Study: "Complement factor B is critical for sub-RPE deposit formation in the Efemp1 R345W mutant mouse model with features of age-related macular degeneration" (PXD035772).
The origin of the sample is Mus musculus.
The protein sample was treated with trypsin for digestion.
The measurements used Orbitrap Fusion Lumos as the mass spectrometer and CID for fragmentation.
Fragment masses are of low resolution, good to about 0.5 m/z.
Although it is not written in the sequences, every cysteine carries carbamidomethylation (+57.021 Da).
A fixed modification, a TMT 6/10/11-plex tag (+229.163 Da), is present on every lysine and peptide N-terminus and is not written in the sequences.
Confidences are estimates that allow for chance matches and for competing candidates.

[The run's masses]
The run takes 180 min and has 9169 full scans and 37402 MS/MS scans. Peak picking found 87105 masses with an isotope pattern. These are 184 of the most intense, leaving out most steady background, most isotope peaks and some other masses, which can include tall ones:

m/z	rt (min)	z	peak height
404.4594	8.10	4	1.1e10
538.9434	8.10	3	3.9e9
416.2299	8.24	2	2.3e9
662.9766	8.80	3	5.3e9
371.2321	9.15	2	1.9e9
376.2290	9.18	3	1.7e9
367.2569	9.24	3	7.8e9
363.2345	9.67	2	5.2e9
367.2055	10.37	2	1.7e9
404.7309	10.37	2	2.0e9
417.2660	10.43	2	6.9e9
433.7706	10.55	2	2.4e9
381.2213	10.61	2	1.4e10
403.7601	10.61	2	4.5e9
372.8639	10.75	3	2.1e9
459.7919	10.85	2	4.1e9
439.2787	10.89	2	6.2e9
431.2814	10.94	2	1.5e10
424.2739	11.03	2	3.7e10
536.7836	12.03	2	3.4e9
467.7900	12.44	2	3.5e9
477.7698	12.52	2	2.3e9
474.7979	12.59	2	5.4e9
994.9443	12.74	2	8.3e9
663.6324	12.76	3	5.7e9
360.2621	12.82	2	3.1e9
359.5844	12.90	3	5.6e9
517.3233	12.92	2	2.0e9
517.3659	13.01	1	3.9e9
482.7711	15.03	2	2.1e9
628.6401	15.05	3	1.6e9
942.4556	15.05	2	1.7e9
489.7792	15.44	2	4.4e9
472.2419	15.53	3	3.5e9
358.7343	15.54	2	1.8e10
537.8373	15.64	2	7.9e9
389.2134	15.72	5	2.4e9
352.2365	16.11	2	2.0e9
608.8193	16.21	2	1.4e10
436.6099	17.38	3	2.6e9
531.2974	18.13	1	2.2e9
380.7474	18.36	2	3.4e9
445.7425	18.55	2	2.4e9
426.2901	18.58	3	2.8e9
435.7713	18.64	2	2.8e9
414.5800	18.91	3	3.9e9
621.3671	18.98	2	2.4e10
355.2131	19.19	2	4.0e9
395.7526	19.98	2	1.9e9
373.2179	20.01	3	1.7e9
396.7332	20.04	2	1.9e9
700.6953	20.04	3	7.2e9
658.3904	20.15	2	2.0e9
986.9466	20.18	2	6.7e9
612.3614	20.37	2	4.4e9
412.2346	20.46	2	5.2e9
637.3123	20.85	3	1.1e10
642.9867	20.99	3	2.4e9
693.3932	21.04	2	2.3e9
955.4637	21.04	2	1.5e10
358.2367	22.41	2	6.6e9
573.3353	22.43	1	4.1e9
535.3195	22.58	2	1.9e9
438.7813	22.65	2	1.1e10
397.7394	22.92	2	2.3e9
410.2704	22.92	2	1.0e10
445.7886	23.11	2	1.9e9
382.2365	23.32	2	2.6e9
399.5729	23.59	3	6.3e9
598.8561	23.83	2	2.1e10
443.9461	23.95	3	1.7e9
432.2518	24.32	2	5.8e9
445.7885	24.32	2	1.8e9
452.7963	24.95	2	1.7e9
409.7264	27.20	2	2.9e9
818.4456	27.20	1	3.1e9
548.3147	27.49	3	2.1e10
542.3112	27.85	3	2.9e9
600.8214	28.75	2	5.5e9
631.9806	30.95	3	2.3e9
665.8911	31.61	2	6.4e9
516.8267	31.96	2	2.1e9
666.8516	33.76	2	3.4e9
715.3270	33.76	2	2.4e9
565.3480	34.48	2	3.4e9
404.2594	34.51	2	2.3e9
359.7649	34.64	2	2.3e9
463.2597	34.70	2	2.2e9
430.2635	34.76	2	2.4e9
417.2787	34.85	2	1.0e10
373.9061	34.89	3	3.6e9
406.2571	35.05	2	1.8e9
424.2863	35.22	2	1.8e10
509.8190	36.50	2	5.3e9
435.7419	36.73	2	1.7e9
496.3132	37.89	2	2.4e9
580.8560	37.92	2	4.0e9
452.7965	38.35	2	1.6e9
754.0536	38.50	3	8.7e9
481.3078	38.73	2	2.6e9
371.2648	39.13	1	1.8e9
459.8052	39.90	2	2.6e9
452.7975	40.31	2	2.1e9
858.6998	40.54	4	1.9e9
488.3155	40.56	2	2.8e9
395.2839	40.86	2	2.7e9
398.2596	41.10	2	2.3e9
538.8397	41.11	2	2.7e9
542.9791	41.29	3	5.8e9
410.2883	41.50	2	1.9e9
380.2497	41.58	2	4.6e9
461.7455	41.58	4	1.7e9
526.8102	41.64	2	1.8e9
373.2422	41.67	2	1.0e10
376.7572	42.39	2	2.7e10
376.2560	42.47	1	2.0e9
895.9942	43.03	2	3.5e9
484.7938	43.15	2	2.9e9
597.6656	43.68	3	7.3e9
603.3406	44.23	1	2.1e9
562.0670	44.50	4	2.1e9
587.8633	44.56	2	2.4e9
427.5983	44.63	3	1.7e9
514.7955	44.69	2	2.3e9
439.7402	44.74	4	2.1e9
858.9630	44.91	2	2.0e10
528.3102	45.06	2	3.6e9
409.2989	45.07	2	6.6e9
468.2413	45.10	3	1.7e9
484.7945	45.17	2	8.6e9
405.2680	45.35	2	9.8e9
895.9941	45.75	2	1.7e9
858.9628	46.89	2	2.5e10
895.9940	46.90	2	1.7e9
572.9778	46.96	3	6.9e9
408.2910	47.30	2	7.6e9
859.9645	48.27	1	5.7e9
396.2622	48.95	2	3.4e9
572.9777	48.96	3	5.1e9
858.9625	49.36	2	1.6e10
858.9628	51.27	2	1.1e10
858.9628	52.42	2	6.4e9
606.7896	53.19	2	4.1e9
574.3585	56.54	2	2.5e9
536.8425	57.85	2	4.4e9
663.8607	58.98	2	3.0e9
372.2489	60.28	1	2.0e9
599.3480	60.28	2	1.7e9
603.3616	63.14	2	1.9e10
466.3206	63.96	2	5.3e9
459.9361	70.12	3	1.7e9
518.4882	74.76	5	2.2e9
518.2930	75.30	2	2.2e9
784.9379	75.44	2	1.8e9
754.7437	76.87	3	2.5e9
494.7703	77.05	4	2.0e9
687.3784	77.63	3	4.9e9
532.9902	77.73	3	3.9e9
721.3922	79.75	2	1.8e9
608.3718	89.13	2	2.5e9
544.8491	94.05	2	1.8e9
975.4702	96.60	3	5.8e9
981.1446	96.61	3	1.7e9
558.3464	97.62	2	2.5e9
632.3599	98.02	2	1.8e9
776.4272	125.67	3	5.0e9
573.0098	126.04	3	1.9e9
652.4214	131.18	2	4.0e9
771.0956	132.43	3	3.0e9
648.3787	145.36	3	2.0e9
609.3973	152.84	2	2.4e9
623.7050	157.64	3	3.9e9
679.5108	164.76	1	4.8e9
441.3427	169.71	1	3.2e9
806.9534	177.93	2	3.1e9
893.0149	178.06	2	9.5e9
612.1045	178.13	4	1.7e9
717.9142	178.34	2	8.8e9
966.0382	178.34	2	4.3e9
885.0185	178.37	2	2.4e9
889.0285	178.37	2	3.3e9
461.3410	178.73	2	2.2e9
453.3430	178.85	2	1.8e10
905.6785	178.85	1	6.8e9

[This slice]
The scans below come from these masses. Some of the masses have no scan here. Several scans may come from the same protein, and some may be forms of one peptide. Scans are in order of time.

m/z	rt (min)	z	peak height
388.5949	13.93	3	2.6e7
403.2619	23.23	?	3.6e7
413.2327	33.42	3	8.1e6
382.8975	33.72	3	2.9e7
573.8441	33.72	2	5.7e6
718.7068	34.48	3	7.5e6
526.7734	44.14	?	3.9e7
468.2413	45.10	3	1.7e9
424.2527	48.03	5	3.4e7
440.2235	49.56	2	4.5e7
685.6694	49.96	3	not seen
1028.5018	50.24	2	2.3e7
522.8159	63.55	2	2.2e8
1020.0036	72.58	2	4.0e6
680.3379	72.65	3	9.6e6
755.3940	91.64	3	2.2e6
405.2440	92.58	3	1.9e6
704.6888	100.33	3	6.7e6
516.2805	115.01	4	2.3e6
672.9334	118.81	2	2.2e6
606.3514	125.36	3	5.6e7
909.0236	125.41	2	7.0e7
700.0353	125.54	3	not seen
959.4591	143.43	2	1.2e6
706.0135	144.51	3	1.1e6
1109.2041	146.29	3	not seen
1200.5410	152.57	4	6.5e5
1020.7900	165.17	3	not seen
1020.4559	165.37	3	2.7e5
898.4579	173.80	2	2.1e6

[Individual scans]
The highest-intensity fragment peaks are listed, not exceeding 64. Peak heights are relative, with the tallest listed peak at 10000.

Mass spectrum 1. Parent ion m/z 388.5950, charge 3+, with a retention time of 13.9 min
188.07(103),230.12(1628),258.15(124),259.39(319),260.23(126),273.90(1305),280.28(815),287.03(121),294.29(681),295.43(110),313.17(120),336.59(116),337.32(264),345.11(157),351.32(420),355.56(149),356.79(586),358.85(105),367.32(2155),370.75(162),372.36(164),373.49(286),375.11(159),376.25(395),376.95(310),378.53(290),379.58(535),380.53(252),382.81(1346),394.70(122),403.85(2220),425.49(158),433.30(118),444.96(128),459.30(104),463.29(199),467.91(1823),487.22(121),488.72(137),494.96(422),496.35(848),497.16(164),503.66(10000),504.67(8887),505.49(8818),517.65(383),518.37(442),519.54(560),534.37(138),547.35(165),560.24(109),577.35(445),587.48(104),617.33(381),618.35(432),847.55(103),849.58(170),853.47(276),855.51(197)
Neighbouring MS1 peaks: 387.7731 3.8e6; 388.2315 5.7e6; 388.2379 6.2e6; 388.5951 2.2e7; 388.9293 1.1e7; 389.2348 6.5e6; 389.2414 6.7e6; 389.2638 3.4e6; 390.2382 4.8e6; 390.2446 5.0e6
Assigned peaks: -
Peptide matches: no peptide assigned

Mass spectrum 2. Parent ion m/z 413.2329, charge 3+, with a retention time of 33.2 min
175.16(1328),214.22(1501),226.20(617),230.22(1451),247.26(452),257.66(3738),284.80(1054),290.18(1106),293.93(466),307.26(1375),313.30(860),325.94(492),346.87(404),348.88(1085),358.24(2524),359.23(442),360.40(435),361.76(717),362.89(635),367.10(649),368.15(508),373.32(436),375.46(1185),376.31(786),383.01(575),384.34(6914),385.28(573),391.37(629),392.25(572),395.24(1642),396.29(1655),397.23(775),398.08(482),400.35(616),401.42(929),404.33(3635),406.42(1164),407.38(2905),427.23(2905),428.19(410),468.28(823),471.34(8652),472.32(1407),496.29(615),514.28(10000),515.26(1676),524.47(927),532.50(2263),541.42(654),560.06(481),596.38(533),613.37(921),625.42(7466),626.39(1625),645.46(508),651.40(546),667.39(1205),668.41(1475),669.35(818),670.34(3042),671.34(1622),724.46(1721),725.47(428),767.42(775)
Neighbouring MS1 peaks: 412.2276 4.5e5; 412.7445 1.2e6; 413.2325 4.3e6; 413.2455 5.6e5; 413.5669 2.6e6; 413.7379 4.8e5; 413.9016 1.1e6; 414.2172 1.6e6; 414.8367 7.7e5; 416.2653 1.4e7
Assigned peaks:
y1 175.16
y2 290.18
y3 427.23
y3++ 214.22
y4 514.28
y4++ 257.66
y5 613.37
y5++ 307.26
y6 670.34
y7 767.42
y7++ 384.34
b1 358.24
b2 471.34
b4 625.42
b4++ 313.30
b5 724.46
b6++ 406.42
b8++ 532.50
y4-H2O 496.29
prec-H2O+++ 407.38
b1 iso1 359.23
y3 iso1 428.19
b2 iso1 472.32
y4 iso1 515.26
b4 iso1 626.39
y6 iso1 671.34
b5 iso1 725.47
Peptide matches:
* QLPGVSHDR: high, 99%
Protein: Matrix remodeling-associated protein 8 (Mxra8, Q9DBV4)

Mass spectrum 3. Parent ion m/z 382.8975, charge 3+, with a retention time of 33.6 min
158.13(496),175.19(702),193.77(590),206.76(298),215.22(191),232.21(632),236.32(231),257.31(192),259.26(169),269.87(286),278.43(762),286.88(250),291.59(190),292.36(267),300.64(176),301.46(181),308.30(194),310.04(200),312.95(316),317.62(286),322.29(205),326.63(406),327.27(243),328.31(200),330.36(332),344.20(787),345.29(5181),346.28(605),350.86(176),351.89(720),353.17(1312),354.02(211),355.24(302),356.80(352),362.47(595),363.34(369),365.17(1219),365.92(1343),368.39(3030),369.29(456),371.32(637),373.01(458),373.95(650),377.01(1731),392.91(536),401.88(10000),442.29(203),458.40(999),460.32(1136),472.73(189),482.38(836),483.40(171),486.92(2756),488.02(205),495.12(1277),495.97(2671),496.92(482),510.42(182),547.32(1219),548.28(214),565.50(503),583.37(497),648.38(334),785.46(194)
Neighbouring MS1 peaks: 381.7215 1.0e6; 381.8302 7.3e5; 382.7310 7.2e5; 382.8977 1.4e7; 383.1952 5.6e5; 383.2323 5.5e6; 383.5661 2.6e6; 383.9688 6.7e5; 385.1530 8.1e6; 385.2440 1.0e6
Assigned peaks:
y1 175.19
y2 232.21
y3 345.29
y4 460.32
y5 547.32
y6 648.38
b5++ 401.88
b6++ 458.40
b7++ 486.92
y1-NH3 158.13
y3-H2O 327.27
b2-NH3 482.38
prec-H2O+++ 377.01
b2-NH3 iso1 483.40
y5 iso1 548.28
Peptide matches:
* RLTSDLGR: high, 99%
Protein: Ribosome-binding protein 1 (Rrbp1, Q99PL5)

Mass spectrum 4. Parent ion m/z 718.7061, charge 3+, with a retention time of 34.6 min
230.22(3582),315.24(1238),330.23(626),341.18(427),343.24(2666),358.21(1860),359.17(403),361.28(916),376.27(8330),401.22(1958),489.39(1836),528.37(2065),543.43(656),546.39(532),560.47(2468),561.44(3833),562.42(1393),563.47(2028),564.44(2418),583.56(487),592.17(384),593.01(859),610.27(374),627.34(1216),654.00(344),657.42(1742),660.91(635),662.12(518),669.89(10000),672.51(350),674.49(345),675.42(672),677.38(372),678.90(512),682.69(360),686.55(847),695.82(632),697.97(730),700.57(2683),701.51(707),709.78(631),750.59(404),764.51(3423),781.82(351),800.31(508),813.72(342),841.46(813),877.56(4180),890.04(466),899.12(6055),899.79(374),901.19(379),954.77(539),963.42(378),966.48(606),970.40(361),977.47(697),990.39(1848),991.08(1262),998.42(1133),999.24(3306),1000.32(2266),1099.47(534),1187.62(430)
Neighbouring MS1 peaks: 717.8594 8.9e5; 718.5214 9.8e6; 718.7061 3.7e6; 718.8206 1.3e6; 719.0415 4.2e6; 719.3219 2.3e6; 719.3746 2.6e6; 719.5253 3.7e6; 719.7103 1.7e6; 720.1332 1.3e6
Assigned peaks:
y3 401.22
y5 627.34
y7++ 528.37
y8++ 593.01
y9++ 657.42
y13++ 899.12
b1 358.21
b5 841.46
b6 970.40
b7 1099.47
b9++ 764.51
b11++ 877.56
b13++ 990.39
y5-NH3 610.27
y6-H2O 966.48
a1 330.23
b1 iso1 359.17
Peptide matches:
* QPQEEEEAKPEPER: high, 99%
Protein: Pre-mRNA-processing factor 40 homolog B (Prpf40b, Q80W14)

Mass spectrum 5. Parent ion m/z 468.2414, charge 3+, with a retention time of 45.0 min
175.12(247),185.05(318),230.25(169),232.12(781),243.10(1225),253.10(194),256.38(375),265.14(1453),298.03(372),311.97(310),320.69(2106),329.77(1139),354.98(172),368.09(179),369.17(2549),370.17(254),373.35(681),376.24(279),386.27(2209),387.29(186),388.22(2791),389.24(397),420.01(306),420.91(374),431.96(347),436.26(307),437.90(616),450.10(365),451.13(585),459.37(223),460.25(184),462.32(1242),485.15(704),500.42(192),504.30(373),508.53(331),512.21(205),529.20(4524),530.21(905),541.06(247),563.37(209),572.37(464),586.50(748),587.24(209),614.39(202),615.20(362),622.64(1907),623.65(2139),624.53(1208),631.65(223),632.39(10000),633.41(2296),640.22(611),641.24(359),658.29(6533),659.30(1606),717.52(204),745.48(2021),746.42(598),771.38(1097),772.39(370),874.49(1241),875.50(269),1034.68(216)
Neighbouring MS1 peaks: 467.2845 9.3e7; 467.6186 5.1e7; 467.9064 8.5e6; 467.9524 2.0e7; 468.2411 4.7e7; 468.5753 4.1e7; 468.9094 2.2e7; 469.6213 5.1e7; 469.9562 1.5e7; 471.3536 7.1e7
Assigned peaks:
y1 175.12
y2 232.12
y3 369.17
y4 529.20
y4++ 265.14
y5 658.29
y5++ 329.77
y6 771.38
y6++ 386.27
b2 388.22
b3++ 243.10
b4 632.39
b5 745.48
b5++ 373.35
b6 874.49
b6++ 437.90
b8++ 586.50
y4-NH3 512.21
y5-H2O 640.22
y5-H2O++ 320.69
b4-H2O 614.39
prec-H2O+++ 462.32
b2 iso1 389.24
y4 iso1 530.21
b4 iso1 633.41
y5 iso1 659.30
b5 iso1 746.42
y6 iso1 772.39
b6 iso1 875.50
Peptide matches:
* ASPFIECHGR: low, 60%
* SAPFIECHGR: very low, 30%
More than one sequence is compatible with the scan.

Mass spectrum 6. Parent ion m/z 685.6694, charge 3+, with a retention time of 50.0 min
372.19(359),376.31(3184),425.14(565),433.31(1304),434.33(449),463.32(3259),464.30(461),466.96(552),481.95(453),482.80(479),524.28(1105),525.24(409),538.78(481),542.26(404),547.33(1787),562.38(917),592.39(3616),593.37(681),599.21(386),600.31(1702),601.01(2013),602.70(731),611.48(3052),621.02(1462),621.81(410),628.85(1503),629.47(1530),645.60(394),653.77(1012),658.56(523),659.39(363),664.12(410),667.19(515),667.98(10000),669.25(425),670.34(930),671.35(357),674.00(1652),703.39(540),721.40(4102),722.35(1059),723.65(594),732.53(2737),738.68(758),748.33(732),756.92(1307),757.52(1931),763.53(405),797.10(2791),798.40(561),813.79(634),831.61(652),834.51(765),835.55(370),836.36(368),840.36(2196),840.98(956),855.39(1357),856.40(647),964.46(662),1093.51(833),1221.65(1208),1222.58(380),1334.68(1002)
Assigned peaks:
y1 376.31
y2 463.32
y3 592.39
y4 721.40
y5 834.51
y6++ 481.95
b6 964.46
b6++ 482.80
b7 1093.51
b7++ 547.33
b8 1221.65
b8++ 611.48
b9 1334.68
b9++ 667.98
b10++ 732.53
b12++ 840.36
y4-H2O 703.39
b11++ or y11-NH3++ 797.10
y2 iso1 464.30
y5 iso1 835.55
b8 iso1 1222.58
Peptide matches:
* SEM[Oxidation]ENQEQIEESK: high, 99%
Protein: Protein disulfide-isomerase TMX3 (Tmx3, Q8BXZ1)

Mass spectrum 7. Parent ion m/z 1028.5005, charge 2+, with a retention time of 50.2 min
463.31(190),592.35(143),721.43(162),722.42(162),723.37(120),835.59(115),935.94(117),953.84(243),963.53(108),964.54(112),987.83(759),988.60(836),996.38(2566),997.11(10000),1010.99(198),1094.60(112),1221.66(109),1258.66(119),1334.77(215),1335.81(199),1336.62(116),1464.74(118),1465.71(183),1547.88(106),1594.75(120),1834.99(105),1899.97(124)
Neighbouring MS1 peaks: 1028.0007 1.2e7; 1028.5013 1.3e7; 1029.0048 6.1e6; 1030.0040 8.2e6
Assigned peaks:
b6 964.54
b8 1221.66
b9 1334.77
b9 iso1 1335.81
Peptide matches:
* SEM[Oxidation]ENQEQIEESK picked at isotope +1: medium, 80%
* SEM[Oxidation]ENQEQ[Deamidated]IEESK: very low, 5%
* something else: very low, 15%
A deamidated peptide is hard to tell from a heavier isotope of the unmodified one.
Protein: Protein disulfide-isomerase TMX3 (Tmx3, Q8BXZ1)

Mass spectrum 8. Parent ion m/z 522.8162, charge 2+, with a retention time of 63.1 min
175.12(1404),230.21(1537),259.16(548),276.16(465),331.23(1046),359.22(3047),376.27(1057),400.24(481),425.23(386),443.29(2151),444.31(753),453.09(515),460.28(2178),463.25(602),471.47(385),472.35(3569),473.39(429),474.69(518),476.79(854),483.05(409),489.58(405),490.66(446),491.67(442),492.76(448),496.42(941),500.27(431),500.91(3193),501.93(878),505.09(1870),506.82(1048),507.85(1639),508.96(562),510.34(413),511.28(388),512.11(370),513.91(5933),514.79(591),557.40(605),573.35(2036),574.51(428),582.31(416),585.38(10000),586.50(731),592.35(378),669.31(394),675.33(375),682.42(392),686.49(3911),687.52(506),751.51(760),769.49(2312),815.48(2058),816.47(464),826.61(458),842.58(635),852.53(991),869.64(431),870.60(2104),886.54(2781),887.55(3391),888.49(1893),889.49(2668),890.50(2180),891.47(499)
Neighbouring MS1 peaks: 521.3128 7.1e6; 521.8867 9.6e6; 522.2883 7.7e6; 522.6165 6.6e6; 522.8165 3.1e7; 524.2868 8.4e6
Assigned peaks:
y1 175.12
y2 276.16
y4 460.28
y5 573.35
y6 686.49
b1 359.22
b2 472.35
b3 585.38
b4 682.42
b5 769.49
b6 870.60
y2-NH3 259.16
y4-NH3 443.29
b5-H2O 751.51
b6-H2O 852.53
a1 331.23
a3 557.40
a6 842.58
prec-H2O++ 513.91
b2 iso1 473.39
y5 iso1 574.51
b3 iso1 586.50
y6 iso1 687.52
Peptide matches:
* EILPSTR: fairly high, 85%
* something else: very low, 15%
Protein: Staphylococcal nuclease domain-containing protein 1 (Snd1, Q78PY7)

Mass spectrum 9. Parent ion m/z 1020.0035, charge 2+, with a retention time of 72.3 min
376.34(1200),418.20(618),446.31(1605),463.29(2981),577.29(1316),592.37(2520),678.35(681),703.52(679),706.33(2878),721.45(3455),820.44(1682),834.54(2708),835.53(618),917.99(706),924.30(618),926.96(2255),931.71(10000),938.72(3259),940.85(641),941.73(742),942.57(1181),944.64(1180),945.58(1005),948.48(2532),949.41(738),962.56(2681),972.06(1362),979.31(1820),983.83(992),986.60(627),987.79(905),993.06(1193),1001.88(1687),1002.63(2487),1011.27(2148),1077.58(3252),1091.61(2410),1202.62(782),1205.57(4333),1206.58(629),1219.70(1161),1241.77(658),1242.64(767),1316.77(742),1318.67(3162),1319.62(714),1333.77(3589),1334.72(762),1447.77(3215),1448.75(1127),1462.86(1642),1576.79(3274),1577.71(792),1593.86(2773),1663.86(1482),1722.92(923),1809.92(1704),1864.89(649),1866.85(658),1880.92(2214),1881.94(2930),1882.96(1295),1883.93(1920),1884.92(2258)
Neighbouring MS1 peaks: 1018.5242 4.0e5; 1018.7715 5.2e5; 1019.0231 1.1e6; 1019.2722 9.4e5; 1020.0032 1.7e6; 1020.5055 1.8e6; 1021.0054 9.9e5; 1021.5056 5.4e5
Compared with scan 6, the neutral mass is about 15.99 Da lighter. The peaks in common include scan 6's y1, y2, y3, y4 and y5. Moved by the same mass: that scan's b6 to 948.48, b7 to 1077.58, b8 to 1205.57, b9 to 1318.67.
Assigned peaks:
y1 376.34
y2 463.29
y3 592.37
y4 721.45
y5 834.54
y6 962.56
y7 1091.61
y8 1219.70
y9 1333.77
y10 1462.86
y11 1593.86
y12 1722.92
b2 446.31
b3 577.29
b4 706.33
b5 820.44
b6 948.48
b7 1077.58
b8 1205.57
b9 1318.67
b10 1447.77
b11 1576.79
b12 1663.86
y4-H2O 703.52
y6-H2O 944.64
y8-NH3 1202.62
y9-NH3 1316.77
a2 418.20
a4 678.35
prec-H2O++ 1011.27
y5 iso1 835.53
b6 iso1 949.41
b8 iso1 1206.58
b9 iso1 1319.62
y9 iso1 1334.72
b10 iso1 1448.75
b11 iso1 1577.71
Peptide matches:
* SEMENQEQIEESK: high, 99%
Protein: Protein disulfide-isomerase TMX3 (Tmx3, Q8BXZ1)

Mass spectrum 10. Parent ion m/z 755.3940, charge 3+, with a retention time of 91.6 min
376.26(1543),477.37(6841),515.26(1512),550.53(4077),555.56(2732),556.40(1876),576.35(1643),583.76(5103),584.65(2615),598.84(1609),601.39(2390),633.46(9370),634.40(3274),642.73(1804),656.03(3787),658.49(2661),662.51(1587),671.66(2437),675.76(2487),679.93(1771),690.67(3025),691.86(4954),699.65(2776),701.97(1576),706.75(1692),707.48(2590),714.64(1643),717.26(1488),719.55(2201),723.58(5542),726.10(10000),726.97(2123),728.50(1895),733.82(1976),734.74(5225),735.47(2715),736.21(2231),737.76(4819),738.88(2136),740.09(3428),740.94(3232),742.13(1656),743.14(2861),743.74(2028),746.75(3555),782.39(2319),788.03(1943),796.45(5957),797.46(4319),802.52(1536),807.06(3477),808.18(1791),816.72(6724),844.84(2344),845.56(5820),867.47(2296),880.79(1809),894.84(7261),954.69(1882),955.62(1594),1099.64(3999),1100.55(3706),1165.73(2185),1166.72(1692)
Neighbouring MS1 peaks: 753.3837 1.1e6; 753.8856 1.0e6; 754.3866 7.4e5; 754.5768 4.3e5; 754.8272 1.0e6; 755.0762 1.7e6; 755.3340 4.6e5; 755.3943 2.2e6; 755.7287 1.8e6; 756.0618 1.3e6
Assigned peaks:
y1 376.26
y2 477.37
y3 576.35
y4 633.46
y5 796.45
y6 867.47
y7 954.69
y9 1165.73
y9++ 583.76
b5 723.58
b8 1099.64
b8++ 550.53
b9++ 598.84
b10++ 656.03
b11++ 699.65
b12++ 734.74
b13++ 816.72
b14++ 844.84
b15++ 894.84
y4 iso1 634.40
y9 iso1 1166.72
Peptide matches:
* GVHAEEGW[Trp->Kynurenin]PNSAYGVTK: fairly high, 85%
* something else: very low, 15%
Protein: Carbonyl reductase [NADPH] 1 (Cbr1, P48758)

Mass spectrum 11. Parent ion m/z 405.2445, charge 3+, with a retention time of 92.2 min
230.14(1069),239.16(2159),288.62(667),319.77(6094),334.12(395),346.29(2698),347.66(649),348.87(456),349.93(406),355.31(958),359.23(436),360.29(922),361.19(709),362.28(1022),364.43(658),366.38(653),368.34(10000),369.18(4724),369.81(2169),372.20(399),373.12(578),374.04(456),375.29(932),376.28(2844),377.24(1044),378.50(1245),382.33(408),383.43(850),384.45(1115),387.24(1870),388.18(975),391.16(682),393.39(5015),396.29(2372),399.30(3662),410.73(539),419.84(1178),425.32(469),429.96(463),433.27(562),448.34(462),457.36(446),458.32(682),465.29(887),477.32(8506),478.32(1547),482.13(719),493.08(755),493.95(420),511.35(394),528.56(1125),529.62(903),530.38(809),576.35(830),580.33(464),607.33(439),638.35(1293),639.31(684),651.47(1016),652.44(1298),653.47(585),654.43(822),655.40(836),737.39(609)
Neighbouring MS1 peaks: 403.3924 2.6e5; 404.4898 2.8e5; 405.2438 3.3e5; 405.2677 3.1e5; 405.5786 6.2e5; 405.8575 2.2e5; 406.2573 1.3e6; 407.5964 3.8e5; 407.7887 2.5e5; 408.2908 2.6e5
Assigned peaks:
y1 376.28
y2 477.32
y3 576.35
b4 638.35
b4++ 319.77
b5 737.39
b6++ 419.84
b5-H2O++ 360.29
y1 iso1 377.24
y2 iso1 478.32
b4 iso1 639.31
Peptide matches:
* STYGVTK: medium, 80%
* something else: very low, 20%
Protein: Heterogeneous nuclear ribonucleoprotein U-like protein 2 (Hnrnpul2, Q00PI9), if the peptide is right

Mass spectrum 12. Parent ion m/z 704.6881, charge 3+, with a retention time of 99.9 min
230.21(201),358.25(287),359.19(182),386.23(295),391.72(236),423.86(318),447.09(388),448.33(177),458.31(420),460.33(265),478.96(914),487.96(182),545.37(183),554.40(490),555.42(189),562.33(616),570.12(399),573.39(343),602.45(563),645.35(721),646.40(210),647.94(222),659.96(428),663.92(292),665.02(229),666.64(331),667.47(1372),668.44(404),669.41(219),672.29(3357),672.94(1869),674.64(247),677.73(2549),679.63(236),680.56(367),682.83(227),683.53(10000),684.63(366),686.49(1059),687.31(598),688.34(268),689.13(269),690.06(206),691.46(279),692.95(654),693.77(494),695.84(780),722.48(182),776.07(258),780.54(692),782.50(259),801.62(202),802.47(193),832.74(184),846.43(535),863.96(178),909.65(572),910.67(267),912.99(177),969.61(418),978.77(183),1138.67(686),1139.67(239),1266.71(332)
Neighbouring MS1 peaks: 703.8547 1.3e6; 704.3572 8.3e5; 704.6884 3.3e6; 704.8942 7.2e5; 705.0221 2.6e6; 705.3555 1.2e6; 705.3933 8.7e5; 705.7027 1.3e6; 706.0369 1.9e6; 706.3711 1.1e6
Assigned peaks:
y4 562.33
y6 846.43
y6++ 423.86
y9++ 602.45
b2 386.23
b4 554.40
b5 667.47
b6 780.54
b7 909.65
b9 1138.67
b10 1266.71
b12++ 776.07
b15++ 969.61
y7-H2O++ 478.96
b4 iso1 555.42
b5 iso1 668.44
b7 iso1 910.67
b9 iso1 1139.67
Peptide matches:
* GVPALIENDQHM[Oxidation]NCIR: high, 99%
Protein: Glycogen debranching enzyme (Agl, F8VPN4)

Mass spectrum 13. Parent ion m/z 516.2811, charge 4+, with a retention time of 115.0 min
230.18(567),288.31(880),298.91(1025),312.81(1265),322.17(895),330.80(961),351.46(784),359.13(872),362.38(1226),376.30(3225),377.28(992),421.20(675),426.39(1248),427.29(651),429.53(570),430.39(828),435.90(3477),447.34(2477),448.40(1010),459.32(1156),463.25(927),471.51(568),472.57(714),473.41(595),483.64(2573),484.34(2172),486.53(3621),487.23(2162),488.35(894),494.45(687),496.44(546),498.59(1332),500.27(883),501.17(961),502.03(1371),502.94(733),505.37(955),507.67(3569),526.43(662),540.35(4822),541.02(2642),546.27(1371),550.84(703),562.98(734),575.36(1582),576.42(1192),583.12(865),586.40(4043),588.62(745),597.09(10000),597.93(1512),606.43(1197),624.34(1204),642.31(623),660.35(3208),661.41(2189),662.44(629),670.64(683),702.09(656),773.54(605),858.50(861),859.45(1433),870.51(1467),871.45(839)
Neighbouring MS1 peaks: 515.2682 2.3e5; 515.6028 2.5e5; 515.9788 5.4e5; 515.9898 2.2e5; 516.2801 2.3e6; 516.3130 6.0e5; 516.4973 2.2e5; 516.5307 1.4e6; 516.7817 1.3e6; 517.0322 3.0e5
Assigned peaks:
y2 322.17
y3++ 230.18
y4 546.27
y5 660.35
y5++ 330.80
y6 773.54
y7 870.51
y7++ 435.90
y11++ 670.64
b1 359.13
b2 487.23
b3 624.34
b3++ 312.81
b4++ 362.38
b5++ 426.39
b7++ 540.35
b8++ 597.09
b10++ 702.09
y5-H2O 642.31
y3 or a2 459.32
y10++ or b3-H2O 606.43
b2 iso1 488.35
y7 iso1 871.45
Peptide matches:
* EQHVQDIIPINSHFR: high, 99%
Protein: Inositol polyphosphate 5-phosphatase OCRL (Ocrl, Q6NVF0)

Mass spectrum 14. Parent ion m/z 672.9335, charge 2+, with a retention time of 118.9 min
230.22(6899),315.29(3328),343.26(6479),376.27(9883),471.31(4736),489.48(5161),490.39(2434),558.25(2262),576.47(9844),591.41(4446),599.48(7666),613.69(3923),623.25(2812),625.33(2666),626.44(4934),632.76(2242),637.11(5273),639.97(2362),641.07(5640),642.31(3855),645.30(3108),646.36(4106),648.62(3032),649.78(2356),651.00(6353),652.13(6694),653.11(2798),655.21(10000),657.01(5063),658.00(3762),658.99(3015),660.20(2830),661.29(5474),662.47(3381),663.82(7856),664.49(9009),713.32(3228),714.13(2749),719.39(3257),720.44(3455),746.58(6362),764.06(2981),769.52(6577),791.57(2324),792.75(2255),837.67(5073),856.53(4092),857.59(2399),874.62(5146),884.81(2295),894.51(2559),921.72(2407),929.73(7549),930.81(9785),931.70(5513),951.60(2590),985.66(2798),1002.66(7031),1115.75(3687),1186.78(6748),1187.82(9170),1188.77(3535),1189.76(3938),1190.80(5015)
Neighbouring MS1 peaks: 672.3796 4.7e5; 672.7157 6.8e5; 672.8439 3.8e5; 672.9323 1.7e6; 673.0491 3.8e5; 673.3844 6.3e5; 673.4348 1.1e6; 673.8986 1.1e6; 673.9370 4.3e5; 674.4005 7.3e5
Assigned peaks:
y1 376.27
y2 489.48
y3 576.47
y5 746.58
y6 874.62
y7 1002.66
b1 343.26
b2 471.31
b3 599.48
b5 769.52
b6 856.53
y7-NH3 985.66
b7-H2O 951.60
a1 315.29
prec-H2O++ 663.82
Peptide matches:
* LQQAVSLK: high, 98%
Protein: FHF complex subunit HOOK-interacting protein 1A (Fhip1a, Q505K2)

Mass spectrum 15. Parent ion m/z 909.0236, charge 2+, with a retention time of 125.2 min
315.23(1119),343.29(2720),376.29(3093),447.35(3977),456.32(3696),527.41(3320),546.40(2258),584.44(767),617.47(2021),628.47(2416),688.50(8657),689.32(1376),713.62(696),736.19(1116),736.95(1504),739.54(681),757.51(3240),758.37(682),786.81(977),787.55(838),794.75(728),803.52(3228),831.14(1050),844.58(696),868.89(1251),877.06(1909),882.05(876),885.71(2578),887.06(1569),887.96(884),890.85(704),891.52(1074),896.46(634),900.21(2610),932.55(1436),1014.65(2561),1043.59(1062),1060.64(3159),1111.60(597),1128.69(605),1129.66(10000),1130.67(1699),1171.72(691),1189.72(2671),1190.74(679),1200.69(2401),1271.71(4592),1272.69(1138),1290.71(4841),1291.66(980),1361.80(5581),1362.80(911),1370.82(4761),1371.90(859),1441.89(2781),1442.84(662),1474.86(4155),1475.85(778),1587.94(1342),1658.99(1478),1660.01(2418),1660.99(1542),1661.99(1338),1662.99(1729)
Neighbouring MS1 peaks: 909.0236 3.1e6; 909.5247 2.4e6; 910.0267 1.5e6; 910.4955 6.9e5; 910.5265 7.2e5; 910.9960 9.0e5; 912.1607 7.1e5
Assigned peaks:
y1 376.29
y2 447.35
y3 546.40
y4 617.47
y5 688.50
y6 803.52
y7 932.55
y8 1060.64
y9 1189.72
y10 1290.71
y11 1361.80
y12 1474.86
b1 343.29
b2 456.32
b3 527.41
b4 628.47
b5 757.51
b6 885.71
b7 1014.65
b8 1129.66
b9 1200.69
b10 1271.71
b11 1370.82
b12 1441.89
y8-NH3 1043.59
y9-H2O 1171.72
b5-H2O 739.54
b8-H2O 1111.60
a1 315.23
prec-H2O++ 900.21
y5 iso1 689.32
b5 iso1 758.37
b8 iso1 1130.67
y9 iso1 1190.74
y10 iso1 1291.66
y11 iso1 1362.80
b11 iso1 1371.90
b12 iso1 1442.84
y12 iso1 1475.85
Peptide matches:
* LLATEQEDAAVAK: high, 99%
Protein: Ribosome-binding protein 1 (Rrbp1, Q99PL5)

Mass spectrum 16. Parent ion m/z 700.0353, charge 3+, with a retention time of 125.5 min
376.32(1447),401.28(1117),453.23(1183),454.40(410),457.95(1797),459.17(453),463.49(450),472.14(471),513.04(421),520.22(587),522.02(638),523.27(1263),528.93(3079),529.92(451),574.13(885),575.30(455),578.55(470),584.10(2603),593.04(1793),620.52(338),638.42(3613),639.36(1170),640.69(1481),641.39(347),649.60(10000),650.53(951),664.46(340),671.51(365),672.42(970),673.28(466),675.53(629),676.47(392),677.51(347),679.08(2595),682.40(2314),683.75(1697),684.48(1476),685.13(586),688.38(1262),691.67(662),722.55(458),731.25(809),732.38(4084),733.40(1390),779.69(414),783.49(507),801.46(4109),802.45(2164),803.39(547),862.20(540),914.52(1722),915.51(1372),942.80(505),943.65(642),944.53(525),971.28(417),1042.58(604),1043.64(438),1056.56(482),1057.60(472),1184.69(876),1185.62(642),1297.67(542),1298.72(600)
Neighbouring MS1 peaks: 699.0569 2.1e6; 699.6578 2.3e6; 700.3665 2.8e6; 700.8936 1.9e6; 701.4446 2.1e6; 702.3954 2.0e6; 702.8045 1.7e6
Assigned peaks:
y1 376.32
y2 523.27
y3 638.42
y4 801.46
y4++ 401.28
y5 914.52
y5++ 457.95
y6 1042.58
y7++ 578.55
y9++ 683.75
b6 732.38
b8 943.65
b9 1056.56
b9++ 528.93
b10 1184.69
b10++ 593.04
b11 1297.67
b11++ 649.60
b12++ 731.25
y4-H2O 783.49
b10-H2O++ 584.10
y3 iso1 639.36
b6 iso1 733.40
y4 iso1 802.45
y6 iso1 1043.64
b10 iso1 1185.62
Peptide matches:
* DGTAGTPNLQLYDM[Oxidation]K: high, 99%
Protein: Eukaryotic translation initiation factor 2A (Eif2a, Q8BJW6)

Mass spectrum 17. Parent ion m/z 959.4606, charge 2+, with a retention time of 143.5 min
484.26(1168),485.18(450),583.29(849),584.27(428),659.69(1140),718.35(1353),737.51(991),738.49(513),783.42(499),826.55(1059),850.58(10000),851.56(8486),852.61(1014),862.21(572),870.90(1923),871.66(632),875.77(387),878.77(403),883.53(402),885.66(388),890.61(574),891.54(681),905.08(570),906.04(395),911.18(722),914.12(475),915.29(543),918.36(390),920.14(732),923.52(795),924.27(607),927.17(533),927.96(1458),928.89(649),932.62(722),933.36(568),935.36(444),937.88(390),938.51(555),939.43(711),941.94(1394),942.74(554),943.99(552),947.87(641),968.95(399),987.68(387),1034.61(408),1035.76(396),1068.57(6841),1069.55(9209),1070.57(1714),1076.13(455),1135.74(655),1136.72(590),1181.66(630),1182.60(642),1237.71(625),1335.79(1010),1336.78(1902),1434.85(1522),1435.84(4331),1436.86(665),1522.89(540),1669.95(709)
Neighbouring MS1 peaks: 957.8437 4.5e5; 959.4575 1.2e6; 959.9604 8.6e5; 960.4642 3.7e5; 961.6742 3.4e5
Assigned peaks:
y4 484.26
y5 583.29
y7 783.42
y10 1068.57
y11 1181.66
b5 737.51
b6 850.58
b8 1034.61
b9 1135.74
b11 1335.79
b12 1434.85
y4 iso1 485.18
y5 iso1 584.27
b5 iso1 738.49
b9 iso1 1136.72
Peptide matches:
* SAYDALPSTTVVSM[Oxidation]AC: medium, 75%
* something else: very low, 25%
Protein: Glycogen debranching enzyme (Agl, F8VPN4), if the peptide is right

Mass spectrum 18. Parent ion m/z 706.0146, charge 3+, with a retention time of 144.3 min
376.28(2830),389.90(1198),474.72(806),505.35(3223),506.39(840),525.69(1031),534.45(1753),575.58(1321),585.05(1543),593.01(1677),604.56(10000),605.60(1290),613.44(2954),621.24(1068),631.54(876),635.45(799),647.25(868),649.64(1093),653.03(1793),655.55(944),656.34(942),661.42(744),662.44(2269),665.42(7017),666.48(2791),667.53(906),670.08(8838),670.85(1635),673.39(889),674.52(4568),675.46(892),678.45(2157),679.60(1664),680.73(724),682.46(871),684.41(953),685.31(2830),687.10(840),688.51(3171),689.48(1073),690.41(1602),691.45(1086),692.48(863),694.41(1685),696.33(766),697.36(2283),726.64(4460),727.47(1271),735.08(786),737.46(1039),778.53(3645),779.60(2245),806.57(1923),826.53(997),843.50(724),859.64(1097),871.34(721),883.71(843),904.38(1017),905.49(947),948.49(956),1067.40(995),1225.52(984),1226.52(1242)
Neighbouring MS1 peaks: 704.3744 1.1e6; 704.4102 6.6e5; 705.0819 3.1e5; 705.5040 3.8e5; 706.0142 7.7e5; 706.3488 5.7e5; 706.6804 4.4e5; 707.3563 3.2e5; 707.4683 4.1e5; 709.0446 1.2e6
Assigned peaks:
y1 376.28
y2 505.35
y3 665.42
y4 778.53
y6 948.49
b3 621.24
b6 904.38
b7 1067.40
b7++ 534.45
b8++ 585.05
b9 1225.52
b9++ 613.44
b10++ 670.08
b11++ 726.64
b12++ 806.57
b13++ 871.34
b9-H2O++ 604.56
y2 iso1 506.39
y3 iso1 666.48
y4 iso1 779.60
Peptide matches:
* CACPDAYTGILCEK: high, 99%
Protein: Netrin-G1 (Ntng1, Q8R4G0)

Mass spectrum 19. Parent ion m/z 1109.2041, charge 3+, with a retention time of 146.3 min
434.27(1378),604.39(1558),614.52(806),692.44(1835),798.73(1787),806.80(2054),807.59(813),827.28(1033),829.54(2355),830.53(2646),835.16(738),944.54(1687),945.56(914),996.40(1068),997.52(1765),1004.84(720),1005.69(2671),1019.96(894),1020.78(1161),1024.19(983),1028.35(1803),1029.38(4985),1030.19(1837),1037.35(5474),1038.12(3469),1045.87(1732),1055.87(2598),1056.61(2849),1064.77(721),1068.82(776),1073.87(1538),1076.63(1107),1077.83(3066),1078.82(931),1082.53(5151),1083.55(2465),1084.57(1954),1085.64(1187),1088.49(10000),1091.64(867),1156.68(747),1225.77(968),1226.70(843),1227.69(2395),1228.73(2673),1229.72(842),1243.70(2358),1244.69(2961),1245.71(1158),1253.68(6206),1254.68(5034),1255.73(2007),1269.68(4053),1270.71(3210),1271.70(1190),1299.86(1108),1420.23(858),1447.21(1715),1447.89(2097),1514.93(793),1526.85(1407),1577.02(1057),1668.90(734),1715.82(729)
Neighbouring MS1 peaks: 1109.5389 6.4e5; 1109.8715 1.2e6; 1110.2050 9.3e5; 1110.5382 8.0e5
Assigned peaks: -
Peptide matches: unassigned

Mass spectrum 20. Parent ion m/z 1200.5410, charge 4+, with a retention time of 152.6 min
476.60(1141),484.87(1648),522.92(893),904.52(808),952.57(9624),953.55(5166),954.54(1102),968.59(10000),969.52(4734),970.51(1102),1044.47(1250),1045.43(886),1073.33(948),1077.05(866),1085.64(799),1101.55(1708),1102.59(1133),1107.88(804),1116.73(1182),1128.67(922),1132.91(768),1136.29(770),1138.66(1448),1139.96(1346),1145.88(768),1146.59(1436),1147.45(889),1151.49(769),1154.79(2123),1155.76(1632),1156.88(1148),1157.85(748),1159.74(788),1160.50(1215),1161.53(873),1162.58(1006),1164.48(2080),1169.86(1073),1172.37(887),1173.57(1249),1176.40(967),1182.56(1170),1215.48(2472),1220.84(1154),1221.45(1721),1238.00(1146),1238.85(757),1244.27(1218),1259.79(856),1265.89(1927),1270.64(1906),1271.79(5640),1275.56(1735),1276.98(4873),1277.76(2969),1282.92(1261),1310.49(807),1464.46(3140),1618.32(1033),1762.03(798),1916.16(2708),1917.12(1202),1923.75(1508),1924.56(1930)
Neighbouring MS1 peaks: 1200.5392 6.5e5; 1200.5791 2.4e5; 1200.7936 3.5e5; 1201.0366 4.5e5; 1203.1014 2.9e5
Assigned peaks: -
Peptide matches: none found

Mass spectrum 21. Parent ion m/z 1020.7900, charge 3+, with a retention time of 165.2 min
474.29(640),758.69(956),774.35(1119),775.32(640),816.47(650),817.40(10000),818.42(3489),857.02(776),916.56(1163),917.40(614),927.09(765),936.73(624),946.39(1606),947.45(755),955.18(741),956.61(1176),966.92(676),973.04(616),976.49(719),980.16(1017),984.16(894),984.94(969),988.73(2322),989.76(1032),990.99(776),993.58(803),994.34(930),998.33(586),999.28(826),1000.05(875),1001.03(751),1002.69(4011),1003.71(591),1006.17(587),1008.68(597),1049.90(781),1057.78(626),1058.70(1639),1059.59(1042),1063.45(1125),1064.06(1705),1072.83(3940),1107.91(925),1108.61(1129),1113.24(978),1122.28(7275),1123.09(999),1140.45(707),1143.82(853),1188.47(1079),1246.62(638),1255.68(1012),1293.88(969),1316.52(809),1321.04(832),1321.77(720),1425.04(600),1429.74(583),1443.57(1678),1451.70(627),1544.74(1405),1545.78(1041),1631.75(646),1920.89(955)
Assigned peaks:
y7 817.40
y8 916.56
y10 1140.45
y11 1255.68
y13++ 758.69
y16++ 936.73
y18++ 1057.78
y20++ 1143.82
y24++ 1293.88
b2 474.29
b6 774.35
b8 946.39
b10 1188.47
b11 1316.52
b12 1429.74
b13 1544.74
b18++ 1072.83
b19++ 1122.28
b23++ 1321.04
b25++ 1443.57
b18-H2O++ 1063.45
b19-H2O++ 1113.24
b6 iso1 775.32
y7 iso1 818.42
y8 iso1 917.40
b8 iso1 947.45
b13 iso1 1545.78
Peptide matches:
* EDGAGDGDLEQIDFIDSHVPGEDEDR picked at isotope +1: high, 99%
Protein: Leucine-rich repeat and calponin homology domain-containing protein 4 (Lrch4, Q921G6)

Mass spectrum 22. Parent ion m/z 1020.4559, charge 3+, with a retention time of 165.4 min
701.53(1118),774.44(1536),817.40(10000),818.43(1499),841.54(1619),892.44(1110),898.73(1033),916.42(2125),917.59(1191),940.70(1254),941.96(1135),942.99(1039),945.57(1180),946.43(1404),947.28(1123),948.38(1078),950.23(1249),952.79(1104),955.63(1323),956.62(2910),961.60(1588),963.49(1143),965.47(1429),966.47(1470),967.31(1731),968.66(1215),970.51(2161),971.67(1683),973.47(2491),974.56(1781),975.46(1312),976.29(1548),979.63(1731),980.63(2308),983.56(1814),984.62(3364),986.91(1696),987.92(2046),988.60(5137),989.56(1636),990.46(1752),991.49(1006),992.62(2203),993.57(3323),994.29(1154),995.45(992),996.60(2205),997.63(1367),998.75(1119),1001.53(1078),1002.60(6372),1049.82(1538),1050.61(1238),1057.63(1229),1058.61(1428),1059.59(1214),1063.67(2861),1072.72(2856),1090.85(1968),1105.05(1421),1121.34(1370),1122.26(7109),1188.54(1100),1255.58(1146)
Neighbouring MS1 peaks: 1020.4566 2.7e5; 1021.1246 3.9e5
Assigned peaks:
y7 817.40
y8 916.42
y11 1255.58
y18++ 1057.63
b6 774.44
b8 946.43
b10 1188.54
b18++ 1072.72
b19++ 1122.26
y7 iso1 818.43
y8 iso1 917.59
Peptide matches:
* EDGAGDGDLEQIDFIDSHVPGEDEDR: fairly high, 90%
Protein: Leucine-rich repeat and calponin homology domain-containing protein 4 (Lrch4, Q921G6)

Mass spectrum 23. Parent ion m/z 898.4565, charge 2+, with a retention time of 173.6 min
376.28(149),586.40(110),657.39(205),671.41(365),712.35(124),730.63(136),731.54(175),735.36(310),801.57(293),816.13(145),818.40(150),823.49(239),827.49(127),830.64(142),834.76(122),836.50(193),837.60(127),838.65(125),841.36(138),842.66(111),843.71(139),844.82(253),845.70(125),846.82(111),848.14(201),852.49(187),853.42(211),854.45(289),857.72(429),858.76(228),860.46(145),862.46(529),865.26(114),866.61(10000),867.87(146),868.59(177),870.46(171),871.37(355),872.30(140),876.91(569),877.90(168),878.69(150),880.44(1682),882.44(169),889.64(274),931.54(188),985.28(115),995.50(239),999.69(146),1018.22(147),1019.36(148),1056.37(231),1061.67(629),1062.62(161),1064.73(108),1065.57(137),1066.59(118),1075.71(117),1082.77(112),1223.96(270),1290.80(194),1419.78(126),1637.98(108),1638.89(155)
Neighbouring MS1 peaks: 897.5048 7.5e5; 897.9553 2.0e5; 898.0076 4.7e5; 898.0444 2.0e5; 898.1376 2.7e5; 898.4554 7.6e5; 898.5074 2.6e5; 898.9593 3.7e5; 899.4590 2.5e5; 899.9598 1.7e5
Assigned peaks:
y7 801.57
y9 1061.67
b4 735.36
b6 995.50
a5 854.45
prec-H2O++ 889.64
y9 iso1 1062.62
Peptide matches:
* M[Oxidation]ENDFLPSLELSR: fairly high, 90%
Protein: Inositol polyphosphate 5-phosphatase OCRL (Ocrl, Q6NVF0)

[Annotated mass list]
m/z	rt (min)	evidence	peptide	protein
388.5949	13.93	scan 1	unassigned	-
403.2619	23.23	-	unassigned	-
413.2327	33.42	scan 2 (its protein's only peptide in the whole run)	QLPGVSHDR	Mxra8 (rests on one peptide)
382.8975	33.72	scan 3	RLTSDLGR	Rrbp1
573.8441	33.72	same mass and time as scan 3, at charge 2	RLTSDLGR	Rrbp1
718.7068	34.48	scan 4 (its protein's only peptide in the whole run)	QPQEEEEAKPEPER	Prpf40b (rests on one peptide)
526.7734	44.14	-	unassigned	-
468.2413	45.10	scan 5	ASPFIECHGR (uncertain)	-
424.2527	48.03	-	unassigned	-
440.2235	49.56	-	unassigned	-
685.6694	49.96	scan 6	SEM[Oxidation]ENQEQIEESK	Tmx3
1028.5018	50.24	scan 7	SEM[Oxidation]ENQEQIEESK picked at isotope +1 (uncertain)	Tmx3
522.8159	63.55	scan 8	EILPSTR	Snd1
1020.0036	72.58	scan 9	SEMENQEQIEESK	Tmx3
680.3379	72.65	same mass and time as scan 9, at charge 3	SEMENQEQIEESK	Tmx3
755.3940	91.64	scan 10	GVHAEEGW[Trp->Kynurenin]PNSAYGVTK	Cbr1
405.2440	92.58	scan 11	STYGVTK (uncertain)	Hnrnpul2, if the peptide is right
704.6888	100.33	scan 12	GVPALIENDQHM[Oxidation]NCIR	Agl
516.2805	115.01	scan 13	EQHVQDIIPINSHFR	Ocrl
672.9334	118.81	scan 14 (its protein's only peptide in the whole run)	LQQAVSLK	Fhip1a (rests on one peptide)
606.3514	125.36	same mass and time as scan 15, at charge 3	LLATEQEDAAVAK	Rrbp1
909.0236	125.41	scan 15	LLATEQEDAAVAK	Rrbp1
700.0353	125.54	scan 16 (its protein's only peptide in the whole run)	DGTAGTPNLQLYDM[Oxidation]K	Eif2a (rests on one peptide)
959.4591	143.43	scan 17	SAYDALPSTTVVSM[Oxidation]AC (uncertain)	Agl, if the peptide is right
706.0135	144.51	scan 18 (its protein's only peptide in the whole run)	CACPDAYTGILCEK	Ntng1 (rests on one peptide)
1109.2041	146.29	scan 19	unassigned	-
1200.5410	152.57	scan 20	unassigned	-
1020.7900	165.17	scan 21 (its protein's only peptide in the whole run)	EDGAGDGDLEQIDFIDSHVPGEDEDR picked at isotope +1	Lrch4 (rests on one peptide)
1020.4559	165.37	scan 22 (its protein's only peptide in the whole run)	EDGAGDGDLEQIDFIDSHVPGEDEDR	Lrch4 (rests on one peptide)
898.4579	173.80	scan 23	M[Oxidation]ENDFLPSLELSR	Ocrl

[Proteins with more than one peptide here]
- Scans 3 and 15: 2 peptides of Ribosome-binding protein 1 (Rrbp1, Q99PL5). These scans cover residues 911-923 and 1553-1560 of its 1605 residues.
- Scans 13 and 23: 2 peptides of Inositol polyphosphate 5-phosphatase OCRL (Ocrl, Q6NVF0). These scans cover residues 49-63 and 556-568 of its 900 residues.